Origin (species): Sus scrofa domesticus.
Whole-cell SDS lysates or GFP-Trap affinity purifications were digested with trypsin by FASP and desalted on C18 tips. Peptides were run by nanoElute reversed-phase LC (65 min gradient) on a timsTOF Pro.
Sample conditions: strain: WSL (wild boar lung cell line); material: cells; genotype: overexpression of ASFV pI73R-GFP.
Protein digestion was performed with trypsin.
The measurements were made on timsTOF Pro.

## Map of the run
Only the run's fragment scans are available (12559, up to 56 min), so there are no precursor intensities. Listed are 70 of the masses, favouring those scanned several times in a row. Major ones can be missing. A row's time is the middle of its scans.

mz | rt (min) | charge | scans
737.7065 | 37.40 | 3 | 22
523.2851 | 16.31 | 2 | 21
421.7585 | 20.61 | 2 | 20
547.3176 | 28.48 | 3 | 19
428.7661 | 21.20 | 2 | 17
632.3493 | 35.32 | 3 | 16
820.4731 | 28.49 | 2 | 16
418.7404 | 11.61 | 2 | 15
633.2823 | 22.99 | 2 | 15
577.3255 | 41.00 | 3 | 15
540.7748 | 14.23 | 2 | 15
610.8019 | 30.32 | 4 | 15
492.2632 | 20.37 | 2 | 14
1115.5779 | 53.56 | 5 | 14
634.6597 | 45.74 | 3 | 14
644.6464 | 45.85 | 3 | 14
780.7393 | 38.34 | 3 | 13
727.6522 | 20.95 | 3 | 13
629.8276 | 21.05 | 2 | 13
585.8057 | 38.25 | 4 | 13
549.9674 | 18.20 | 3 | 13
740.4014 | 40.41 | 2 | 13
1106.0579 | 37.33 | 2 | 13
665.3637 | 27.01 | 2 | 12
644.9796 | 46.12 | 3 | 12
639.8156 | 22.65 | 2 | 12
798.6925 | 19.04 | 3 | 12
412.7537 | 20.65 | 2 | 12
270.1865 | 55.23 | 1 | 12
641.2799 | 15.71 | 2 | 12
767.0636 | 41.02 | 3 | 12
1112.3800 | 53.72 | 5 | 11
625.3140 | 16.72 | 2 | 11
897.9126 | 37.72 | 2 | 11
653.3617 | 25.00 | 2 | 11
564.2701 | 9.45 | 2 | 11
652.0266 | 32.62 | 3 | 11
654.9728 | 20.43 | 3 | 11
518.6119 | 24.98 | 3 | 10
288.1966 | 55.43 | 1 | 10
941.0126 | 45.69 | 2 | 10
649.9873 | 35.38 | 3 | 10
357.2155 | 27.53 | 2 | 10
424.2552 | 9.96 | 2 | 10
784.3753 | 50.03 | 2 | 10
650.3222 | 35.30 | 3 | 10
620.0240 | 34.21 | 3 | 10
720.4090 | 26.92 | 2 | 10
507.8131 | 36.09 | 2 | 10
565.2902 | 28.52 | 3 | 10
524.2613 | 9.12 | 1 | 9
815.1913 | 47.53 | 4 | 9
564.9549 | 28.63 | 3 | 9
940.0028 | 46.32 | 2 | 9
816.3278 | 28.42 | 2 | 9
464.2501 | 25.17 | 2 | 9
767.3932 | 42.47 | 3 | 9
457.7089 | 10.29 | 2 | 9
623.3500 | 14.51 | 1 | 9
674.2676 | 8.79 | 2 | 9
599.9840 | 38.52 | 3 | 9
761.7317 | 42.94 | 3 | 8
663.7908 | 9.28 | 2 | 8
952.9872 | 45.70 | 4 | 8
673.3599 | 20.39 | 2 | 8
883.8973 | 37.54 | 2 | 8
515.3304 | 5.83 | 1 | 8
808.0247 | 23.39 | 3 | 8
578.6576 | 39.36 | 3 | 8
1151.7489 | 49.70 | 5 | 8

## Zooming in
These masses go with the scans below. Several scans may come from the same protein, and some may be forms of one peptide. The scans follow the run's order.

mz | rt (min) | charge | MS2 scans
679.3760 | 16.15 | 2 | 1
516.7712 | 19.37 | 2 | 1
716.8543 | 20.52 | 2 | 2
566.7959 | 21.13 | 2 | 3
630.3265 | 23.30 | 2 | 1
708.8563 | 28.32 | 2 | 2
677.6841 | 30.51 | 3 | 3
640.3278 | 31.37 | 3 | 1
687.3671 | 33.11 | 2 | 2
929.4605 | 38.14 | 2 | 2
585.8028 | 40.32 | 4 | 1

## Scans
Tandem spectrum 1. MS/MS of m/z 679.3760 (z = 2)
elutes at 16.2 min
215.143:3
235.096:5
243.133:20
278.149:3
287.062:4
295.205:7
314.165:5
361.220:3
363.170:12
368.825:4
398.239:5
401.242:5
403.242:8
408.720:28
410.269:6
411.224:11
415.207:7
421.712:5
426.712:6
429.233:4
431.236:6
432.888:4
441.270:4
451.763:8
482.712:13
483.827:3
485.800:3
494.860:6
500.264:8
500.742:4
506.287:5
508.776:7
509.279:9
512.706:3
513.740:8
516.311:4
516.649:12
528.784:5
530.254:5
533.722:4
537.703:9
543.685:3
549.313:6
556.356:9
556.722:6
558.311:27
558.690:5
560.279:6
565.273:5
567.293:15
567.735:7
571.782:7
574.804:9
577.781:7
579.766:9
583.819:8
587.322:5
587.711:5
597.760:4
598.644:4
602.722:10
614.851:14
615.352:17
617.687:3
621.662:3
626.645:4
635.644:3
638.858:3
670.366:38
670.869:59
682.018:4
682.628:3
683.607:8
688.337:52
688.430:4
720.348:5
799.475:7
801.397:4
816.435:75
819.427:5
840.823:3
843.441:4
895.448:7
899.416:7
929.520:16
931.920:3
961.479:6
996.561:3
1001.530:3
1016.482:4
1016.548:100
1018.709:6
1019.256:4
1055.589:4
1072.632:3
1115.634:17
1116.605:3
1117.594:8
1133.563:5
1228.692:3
Candidates:
#1 ELVSLKQEQQR [99%]
Protein: Cytoskeleton-associated protein 4 (A0A480YZR2)
Fragment matches:
y3 431.236
y4 560.279
y5 688.337
y6 816.435
y6++ 408.720
y7 929.520
y8 1016.548
y8++ 508.776
y9 1115.634
y9++ 558.311
y10 1228.692
y10++ 614.851
b2 243.133
b4 429.233
b9 1055.589
y8-NH3++ 500.264
y9-H2O++ 549.313
b4-H2O 411.224
a2 215.143
a4 401.242
parent-H2O++ 670.366
parent-NH3++ 670.869
y8++ isotope 509.279
y10++ isotope 615.352

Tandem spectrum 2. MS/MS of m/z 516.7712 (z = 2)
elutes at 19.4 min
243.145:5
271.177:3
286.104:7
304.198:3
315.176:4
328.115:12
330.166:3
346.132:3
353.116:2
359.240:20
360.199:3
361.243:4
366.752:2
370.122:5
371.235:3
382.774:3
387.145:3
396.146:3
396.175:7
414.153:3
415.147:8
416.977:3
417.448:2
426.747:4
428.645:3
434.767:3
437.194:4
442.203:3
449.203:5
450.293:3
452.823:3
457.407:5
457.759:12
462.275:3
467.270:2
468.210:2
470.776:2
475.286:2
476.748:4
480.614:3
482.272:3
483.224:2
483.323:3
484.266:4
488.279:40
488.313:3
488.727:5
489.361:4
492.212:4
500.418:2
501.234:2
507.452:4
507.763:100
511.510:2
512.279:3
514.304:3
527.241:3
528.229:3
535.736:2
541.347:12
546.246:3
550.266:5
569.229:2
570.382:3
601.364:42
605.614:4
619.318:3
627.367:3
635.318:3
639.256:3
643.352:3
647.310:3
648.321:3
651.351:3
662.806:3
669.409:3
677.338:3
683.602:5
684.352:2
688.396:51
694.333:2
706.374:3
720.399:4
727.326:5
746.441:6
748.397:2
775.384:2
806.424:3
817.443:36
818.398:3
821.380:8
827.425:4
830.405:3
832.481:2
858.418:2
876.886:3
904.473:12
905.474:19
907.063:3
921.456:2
Candidates:
#1 QSESLEALR [99%]
Protein: Cytoskeleton-associated protein 4 (A0A480YZR2)
Fragment matches:
y3 359.240
y4 488.279
y5 601.364
y6 688.396
y7 817.443
y8 904.473
b8 858.418
y2-NH3 271.177
b3-NH3 328.115
b4-NH3 415.147
b5-H2O 527.241
b5-NH3 528.229
b7-H2O 727.326
parent-H2O++ 507.763
int(ESL) 330.166

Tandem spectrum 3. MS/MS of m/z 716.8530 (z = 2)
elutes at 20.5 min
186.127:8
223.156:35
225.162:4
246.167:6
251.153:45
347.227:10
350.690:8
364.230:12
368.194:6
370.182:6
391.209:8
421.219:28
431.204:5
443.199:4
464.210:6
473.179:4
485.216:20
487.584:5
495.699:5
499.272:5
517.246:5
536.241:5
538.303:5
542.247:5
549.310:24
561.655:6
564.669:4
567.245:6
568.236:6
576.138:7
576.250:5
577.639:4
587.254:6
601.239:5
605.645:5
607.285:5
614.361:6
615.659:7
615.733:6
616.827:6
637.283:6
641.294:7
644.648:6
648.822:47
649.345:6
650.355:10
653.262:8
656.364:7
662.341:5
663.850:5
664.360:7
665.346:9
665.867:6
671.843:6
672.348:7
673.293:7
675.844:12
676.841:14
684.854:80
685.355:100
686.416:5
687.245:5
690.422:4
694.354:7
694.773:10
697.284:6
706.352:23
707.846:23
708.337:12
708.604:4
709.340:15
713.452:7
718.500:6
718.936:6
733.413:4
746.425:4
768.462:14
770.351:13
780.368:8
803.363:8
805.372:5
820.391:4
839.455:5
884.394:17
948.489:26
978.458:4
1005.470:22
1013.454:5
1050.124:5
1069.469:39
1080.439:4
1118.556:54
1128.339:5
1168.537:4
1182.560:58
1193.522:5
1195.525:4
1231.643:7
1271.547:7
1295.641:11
Candidates:
#1 HILGQNVADYM[Oxidation]R [99%]
Protein: Large ribosomal subunit protein uL18 (A0A8D0TQL2)
Fragment matches:
y3 485.216
y6 770.351
y7 884.394
y9 1069.469
y10 1182.560
y11 1295.641
b2 251.153
b3 364.230
b5 549.310
b9 948.489
y3-CH4SO 421.219
y5-CH4SO 607.285
y5-H2O 653.262
y6-CH4SO 706.352
y7-CH4SO 820.391
y9-CH4SO 1005.470
y10-CH4SO 1118.556
y11-CH4SO 1231.643
a2 223.156
parent-CH4SO++ 684.854
parent-H2O++ 707.846
parent-NH3++ 708.337
parent-CH4SO++ isotope 685.355

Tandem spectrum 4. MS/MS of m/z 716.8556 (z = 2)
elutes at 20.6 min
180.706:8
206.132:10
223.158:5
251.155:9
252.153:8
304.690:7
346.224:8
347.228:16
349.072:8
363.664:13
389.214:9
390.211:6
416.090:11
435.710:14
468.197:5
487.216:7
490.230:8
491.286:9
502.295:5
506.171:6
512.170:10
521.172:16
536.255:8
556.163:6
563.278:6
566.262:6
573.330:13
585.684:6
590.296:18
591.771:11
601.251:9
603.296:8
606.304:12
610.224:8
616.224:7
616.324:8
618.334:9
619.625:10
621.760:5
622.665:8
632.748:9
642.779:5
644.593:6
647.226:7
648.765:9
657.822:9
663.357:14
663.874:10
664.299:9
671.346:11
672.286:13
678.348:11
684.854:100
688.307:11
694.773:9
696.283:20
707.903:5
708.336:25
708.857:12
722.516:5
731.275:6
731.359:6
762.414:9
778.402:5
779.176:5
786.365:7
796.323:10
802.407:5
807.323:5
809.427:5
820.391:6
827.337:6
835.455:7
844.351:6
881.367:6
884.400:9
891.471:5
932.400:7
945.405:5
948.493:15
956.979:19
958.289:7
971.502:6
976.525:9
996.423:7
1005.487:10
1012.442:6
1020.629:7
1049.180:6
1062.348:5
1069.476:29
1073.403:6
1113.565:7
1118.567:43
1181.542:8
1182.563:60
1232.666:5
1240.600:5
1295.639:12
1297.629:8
Same precursor as scan 3 and at about the same time. Shared peaks include scan 3's b2, b9, y7, y9, y10 and y11.
Candidates:
#1 HILGQNVADYM[Oxidation]R [99%]
Protein: Large ribosomal subunit protein uL18 (A0A8D0TQL2)
Fragment matches:
y7 884.400
y8 1012.442
y9 1069.476
y10 1182.563
y10++ 591.771
y11 1295.639
b2 251.155
b6 663.357
b7 762.414
b9 948.493
y3-NH3 468.197
y7-CH4SO 820.391
y10-CH4SO 1118.567
b3-H2O 346.224
b11-H2O 1240.600
a2 223.158
parent-CH4SO++ 684.854
parent-NH3++ 708.336

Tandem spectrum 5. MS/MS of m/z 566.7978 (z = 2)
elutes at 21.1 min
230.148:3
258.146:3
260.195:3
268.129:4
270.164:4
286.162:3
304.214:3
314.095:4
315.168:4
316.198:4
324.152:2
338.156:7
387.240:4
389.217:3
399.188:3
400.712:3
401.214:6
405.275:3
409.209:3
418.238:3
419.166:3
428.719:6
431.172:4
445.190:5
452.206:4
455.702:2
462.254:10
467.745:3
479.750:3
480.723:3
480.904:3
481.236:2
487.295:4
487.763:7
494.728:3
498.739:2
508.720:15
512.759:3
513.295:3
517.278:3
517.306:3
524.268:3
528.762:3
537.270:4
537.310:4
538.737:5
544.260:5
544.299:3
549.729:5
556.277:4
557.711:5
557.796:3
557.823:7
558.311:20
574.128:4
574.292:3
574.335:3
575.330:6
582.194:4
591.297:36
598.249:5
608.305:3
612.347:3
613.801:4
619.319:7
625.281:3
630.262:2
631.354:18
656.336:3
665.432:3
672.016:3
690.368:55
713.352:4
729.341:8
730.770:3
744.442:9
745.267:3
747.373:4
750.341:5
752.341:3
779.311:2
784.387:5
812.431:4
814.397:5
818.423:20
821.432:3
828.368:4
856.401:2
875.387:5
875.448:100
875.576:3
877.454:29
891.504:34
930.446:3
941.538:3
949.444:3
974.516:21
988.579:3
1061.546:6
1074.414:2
Candidates:
#1 ASVGQVESDLK [99%]
Protein: Cytoskeleton-associated protein 4 (A0A480YZR2)
Fragment matches:
y2 260.195
y4 462.254
y5 591.297
y6 690.368
y7 818.423
y8 875.448
y9 974.516
y9++ 487.763
y10 1061.546
b3 258.146
b4 315.168
y7-H2O++ 400.712
a3 230.148
parent-H2O++ 557.796
int(ESDL) 445.190

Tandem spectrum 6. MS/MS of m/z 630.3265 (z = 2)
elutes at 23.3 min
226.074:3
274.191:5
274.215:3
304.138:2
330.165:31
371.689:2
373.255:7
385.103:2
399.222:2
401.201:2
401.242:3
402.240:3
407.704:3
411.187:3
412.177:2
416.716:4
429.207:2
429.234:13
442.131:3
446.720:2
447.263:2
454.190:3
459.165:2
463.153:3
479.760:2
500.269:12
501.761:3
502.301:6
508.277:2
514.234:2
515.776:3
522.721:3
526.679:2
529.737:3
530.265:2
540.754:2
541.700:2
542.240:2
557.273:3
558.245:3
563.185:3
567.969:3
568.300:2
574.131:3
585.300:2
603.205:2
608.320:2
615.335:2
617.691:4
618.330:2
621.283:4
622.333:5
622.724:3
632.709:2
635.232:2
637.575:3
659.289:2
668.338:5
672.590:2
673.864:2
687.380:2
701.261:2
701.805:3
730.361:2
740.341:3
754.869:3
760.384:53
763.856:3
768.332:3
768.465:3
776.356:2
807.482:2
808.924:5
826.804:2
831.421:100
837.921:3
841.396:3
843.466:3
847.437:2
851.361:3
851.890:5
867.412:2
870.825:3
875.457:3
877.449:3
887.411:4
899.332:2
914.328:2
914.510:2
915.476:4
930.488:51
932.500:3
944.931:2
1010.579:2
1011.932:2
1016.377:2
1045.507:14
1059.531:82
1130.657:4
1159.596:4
Candidates:
#1 TVEVAEEEVVR [99%]
Protein: Metadherin (A0A8D0T7B9)
Fragment matches:
y2 274.191
y3 373.255
y4 502.301
y6 760.384
y7 831.421
y8 930.488
y9 1059.531
y9++ 530.265
b3 330.165
b4 429.234
b5 500.269
y6-H2O++ 371.689
y7-NH3++ 407.704
b7-H2O 740.341
a4 401.242
int(VEVA) 399.222

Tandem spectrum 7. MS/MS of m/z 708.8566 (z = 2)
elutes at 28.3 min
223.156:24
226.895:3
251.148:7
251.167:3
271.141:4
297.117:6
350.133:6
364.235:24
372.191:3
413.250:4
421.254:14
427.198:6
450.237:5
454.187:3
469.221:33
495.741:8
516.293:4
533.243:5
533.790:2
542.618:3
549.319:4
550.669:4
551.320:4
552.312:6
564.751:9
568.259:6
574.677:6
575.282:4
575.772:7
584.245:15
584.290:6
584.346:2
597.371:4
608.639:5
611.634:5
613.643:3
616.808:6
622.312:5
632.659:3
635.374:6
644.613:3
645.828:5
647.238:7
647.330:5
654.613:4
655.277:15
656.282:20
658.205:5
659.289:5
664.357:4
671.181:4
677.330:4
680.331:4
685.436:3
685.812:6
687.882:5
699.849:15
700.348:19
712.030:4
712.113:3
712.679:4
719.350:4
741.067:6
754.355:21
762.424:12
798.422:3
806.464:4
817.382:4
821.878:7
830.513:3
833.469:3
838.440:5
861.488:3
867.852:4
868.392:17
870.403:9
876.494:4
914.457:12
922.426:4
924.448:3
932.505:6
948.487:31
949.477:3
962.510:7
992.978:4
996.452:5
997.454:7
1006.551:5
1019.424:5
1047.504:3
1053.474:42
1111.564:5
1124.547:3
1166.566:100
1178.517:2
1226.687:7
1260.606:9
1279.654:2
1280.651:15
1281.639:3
Against scan 3, the neutral mass is about 15.99 Da lighter. The peaks in common include that scan's b2, b3, b5 and b9. Shifted by that mass: scan 3's y3 to 469.221, y6 to 754.355, y7 to 868.392, y9 to 1053.474, y10 to 1166.566.
Candidates:
#1 HILGQNVADYMR [99%]
Protein: Large ribosomal subunit protein uL18 (A0A8D0TQL2)
Fragment matches:
y3 469.221
y4 584.245
y5 655.277
y6 754.355
y7 868.392
y8 996.452
y9 1053.474
y10 1166.566
y11 1279.654
b2 251.148
b3 364.235
b4 421.254
b5 549.319
b7 762.424
b8 833.469
b9 948.487
b10 1111.564
y10-NH3++ 575.282
a2 223.156
parent-H2O++ 699.849
parent-NH3++ 700.348
int(ADY) 350.133

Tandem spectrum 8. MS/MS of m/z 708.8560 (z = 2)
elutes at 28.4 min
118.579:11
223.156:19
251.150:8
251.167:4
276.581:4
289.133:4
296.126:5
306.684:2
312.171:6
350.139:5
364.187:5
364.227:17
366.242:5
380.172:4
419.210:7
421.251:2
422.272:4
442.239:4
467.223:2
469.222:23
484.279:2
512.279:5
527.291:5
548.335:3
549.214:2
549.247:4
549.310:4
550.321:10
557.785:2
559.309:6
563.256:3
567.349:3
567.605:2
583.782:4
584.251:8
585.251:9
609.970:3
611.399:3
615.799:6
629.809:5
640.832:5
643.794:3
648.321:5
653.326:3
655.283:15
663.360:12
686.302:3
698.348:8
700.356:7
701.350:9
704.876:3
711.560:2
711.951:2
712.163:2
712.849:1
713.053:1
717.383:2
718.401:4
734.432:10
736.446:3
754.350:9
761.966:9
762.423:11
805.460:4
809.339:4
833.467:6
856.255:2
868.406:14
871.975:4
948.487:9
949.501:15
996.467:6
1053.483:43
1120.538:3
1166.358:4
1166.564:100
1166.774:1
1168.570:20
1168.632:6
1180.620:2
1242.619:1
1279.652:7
The same precursor as scan 7 and at about the same time. The peaks in common include scan 7's y4, y5, y6, y7, y8, y9, y10 and y11.
Candidates:
#1 HILGQNVADYMR [99%]
Protein: Large ribosomal subunit protein uL18 (A0A8D0TQL2)
Fragment matches:
y3 469.222
y4 584.251
y5 655.283
y6 754.350
y7 868.406
y8 996.467
y9 1053.483
y10 1166.564
y10++ 583.782
y11 1279.652
b2 251.150
b4 421.251
b5 549.310
b6 663.360
b7 762.423
b8 833.467
b9 948.487
y2-NH3 289.133
a2 223.156
a7 734.432
parent-NH3++ 700.356

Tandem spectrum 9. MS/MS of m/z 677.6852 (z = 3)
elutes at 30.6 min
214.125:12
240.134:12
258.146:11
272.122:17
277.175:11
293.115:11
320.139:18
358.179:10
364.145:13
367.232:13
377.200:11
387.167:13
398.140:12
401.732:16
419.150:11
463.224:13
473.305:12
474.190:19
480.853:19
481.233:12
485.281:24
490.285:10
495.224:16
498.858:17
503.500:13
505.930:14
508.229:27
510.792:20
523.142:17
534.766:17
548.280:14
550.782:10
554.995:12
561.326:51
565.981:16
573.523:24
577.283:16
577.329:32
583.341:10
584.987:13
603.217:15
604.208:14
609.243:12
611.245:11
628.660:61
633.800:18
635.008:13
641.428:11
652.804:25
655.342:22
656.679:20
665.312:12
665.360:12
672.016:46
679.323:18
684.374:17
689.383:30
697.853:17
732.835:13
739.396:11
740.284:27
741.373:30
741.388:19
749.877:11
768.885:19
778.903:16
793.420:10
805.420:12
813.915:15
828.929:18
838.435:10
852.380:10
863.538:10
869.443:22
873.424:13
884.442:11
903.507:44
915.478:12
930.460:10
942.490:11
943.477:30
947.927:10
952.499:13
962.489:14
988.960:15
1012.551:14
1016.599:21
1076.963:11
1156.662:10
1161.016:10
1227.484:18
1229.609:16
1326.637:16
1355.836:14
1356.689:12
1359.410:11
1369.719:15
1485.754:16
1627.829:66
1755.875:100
Candidates:
#1 FKEAADSEHLTLQALTEK [99%]
Protein: Cytoskeleton-associated protein 4 (A0A480YZR2)
Fragment matches:
y3 377.200
y4 490.285
y5 561.326
y6 689.383
y7++ 401.732
y8 903.507
y9 1016.599
y10++ 577.329
y12 1369.719
y15++ 813.915
y17++ 942.490
y17+++ 628.660
b9++ 508.229
b16 1755.875
y2-H2O 258.146
y15-NH3++ 805.420
b16-H2O++ 869.443
parent-NH3+++ 672.016
int(EAA) 272.122

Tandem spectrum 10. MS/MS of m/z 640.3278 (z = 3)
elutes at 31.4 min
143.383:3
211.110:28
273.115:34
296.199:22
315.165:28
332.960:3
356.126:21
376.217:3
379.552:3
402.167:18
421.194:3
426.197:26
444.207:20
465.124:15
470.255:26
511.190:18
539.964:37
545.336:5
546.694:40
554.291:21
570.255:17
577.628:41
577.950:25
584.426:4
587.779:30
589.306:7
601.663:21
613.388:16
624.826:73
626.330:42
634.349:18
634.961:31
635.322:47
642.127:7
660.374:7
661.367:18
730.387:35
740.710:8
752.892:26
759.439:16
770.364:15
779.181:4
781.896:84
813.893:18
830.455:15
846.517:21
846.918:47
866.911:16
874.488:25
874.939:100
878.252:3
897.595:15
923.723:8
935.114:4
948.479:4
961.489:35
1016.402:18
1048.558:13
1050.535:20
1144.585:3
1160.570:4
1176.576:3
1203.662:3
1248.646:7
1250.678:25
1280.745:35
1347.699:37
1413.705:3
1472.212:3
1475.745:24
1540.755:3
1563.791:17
Candidates:
#1 GLGESQVSLSSDVDELKR [99%]
Protein: Cytoskeleton-associated protein 4 (A0A480YZR2)
Fragment matches:
y4 545.336
y5 660.374
y6 759.439
y8 961.489
y11 1248.646
y11++ 624.826
y12 1347.699
y13 1475.745
y14++ 781.896
y16++ 874.939
b5 444.207
y10-NH3 1144.585
b5-H2O 426.197
int(SQV) 315.165

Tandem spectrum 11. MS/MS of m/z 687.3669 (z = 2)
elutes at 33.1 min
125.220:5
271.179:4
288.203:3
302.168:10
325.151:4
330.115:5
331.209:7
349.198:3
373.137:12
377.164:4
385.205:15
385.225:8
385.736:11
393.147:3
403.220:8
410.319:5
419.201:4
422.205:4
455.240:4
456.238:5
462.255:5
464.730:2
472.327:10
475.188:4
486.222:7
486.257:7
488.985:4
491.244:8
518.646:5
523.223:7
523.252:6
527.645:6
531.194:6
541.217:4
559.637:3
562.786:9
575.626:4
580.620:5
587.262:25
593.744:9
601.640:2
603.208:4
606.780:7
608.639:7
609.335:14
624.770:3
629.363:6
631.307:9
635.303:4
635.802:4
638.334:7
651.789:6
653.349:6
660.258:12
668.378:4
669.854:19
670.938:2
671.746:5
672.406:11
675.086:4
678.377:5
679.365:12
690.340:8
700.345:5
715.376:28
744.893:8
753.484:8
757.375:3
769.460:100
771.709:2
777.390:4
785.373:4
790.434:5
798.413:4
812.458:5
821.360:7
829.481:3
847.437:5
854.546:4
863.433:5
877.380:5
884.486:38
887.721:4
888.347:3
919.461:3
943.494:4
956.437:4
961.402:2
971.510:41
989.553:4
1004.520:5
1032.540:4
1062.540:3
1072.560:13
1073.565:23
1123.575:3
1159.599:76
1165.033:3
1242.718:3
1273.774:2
Candidates:
#1 TISTSDPAEALIR [99%]
Protein: Metadherin (A0A8D0T7B9)
Fragment matches:
y2 288.203
y4 472.327
y6 672.406
y7 769.460
y7++ 385.225
y8 884.486
y9 971.510
y9++ 486.257
y10 1072.560
y11 1159.599
b3 302.168
b4 403.220
y2-NH3 271.179
b4-H2O 385.205
b6-H2O 587.262

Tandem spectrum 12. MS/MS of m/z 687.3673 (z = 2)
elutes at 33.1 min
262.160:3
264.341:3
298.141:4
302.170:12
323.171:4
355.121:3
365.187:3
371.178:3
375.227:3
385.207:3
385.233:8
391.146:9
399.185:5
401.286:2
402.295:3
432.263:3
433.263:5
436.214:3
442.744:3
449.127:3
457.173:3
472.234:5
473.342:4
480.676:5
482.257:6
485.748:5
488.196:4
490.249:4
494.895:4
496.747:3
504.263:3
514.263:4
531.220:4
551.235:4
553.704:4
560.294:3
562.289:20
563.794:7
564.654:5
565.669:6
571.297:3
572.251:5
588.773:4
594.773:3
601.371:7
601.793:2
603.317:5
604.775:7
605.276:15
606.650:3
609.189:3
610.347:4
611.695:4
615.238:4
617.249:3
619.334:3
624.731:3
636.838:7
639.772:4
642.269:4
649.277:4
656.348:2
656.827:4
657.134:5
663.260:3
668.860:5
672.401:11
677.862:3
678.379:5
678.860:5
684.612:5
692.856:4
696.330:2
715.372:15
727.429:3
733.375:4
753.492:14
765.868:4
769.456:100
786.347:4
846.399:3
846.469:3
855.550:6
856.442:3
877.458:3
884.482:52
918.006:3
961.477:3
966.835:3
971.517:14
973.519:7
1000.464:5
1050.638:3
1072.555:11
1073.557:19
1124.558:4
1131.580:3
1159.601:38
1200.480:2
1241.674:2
The same precursor as scan 11 and at about the same time. The peaks in common include that scan's b3, y6, y7, y7++, y8, y9, y10 and y11.
Candidates:
#1 TISTSDPAEALIR [99%]
Protein: Metadherin (A0A8D0T7B9)
Fragment matches:
y3 401.286
y5 601.371
y6 672.401
y7 769.456
y7++ 385.233
y8 884.482
y8++ 442.744
y9 971.517
y10 1072.555
y11 1159.601
y12++ 636.838
b3 302.170
b5 490.249
b6 605.276
y11-H2O++ 571.297
b4-H2O 385.207
b5-H2O 472.234
parent-NH3++ 678.860
int(PAE) 298.141
int(STSD) 391.146
int(PAEAL) 482.257

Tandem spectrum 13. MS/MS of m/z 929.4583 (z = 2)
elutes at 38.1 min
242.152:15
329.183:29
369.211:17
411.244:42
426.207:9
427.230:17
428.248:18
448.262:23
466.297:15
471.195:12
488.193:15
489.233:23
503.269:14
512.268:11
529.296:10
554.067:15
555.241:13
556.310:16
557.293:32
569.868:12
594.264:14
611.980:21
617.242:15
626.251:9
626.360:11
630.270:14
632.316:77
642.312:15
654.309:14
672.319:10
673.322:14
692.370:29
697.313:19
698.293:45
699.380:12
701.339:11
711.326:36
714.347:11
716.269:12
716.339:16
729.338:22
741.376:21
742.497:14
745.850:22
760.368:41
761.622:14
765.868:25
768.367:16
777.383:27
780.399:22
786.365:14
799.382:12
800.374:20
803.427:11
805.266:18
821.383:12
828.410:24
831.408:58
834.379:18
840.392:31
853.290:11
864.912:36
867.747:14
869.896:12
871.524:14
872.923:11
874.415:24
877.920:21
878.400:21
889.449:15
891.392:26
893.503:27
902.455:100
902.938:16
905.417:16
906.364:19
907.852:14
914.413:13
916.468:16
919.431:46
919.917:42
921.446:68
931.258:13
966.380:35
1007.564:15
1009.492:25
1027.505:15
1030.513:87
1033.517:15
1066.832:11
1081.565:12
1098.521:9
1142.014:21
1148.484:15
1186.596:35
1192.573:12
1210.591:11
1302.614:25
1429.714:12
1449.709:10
Candidates:
#1 LQSVEDGVQAAQEAWAR [99%]
Protein: Cytoskeleton-associated protein 4 (A0A480YZR2)
Fragment matches:
y4 503.269
y5 632.316
y6 760.368
y7 831.408
y8 902.455
y9 1030.513
y11 1186.596
y16++ 872.923
b2 242.152
b3 329.183
b4 428.248
b5 557.293
b6 672.319
b7 729.338
b8 828.410
b10 1027.505
b11 1098.521
y12-H2O++ 642.312
y15-NH3++ 800.374
b6-H2O 654.309
b7-H2O 711.326
b10-H2O 1009.492
a5 529.296

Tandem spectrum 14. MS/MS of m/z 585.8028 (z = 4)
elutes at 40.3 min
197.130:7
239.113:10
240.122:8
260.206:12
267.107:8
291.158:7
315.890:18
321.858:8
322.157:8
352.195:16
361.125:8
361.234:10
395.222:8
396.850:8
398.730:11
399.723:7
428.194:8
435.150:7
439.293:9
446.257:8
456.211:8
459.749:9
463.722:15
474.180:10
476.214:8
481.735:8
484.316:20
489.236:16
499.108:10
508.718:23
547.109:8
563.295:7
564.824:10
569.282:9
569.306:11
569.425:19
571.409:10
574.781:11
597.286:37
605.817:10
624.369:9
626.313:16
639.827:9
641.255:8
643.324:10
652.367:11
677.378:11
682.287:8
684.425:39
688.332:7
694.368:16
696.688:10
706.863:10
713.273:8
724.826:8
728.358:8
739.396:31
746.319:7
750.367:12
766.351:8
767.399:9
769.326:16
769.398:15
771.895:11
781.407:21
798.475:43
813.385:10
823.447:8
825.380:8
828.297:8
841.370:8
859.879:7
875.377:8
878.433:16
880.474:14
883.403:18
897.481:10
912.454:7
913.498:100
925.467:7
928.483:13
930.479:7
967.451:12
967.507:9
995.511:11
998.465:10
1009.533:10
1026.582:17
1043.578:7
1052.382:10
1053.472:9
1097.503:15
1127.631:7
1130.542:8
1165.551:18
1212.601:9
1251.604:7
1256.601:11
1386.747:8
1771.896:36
Candidates: unknown

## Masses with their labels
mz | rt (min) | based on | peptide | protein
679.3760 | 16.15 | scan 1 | ELVSLKQEQQR | Cytoskeleton-associated protein 4 (A0A480YZR2)
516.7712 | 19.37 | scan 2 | QSESLEALR | Cytoskeleton-associated protein 4 (A0A480YZR2)
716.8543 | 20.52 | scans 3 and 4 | HILGQNVADYM[Oxidation]R | Large ribosomal subunit protein uL18 (A0A8D0TQL2)
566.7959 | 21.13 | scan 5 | ASVGQVESDLK | Cytoskeleton-associated protein 4 (A0A480YZR2)
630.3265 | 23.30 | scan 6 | TVEVAEEEVVR | Metadherin (A0A8D0T7B9)
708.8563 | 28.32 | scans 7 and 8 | HILGQNVADYMR | Large ribosomal subunit protein uL18 (A0A8D0TQL2)
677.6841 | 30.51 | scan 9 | FKEAADSEHLTLQALTEK | Cytoskeleton-associated protein 4 (A0A480YZR2)
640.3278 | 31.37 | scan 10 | GLGESQVSLSSDVDELKR | Cytoskeleton-associated protein 4 (A0A480YZR2)
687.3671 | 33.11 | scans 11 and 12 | TISTSDPAEALIR | Metadherin (A0A8D0T7B9)
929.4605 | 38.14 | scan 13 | LQSVEDGVQAAQEAWAR | Cytoskeleton-associated protein 4 (A0A480YZR2)
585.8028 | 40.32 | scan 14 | not assigned | -

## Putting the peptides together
- Scans 1, 2, 5, 9, 10 and 13: 6 peptides of Cytoskeleton-associated protein 4 (A0A480YZR2). These scans cover residues 318-346, 404-429, 466-483 and 531-541 of its 592 residues.
- Scans 6, 11 and 12: 2 peptides of Metadherin (A0A8D0T7B9). These scans cover residues 132-142 and 522-534 of its 613 residues.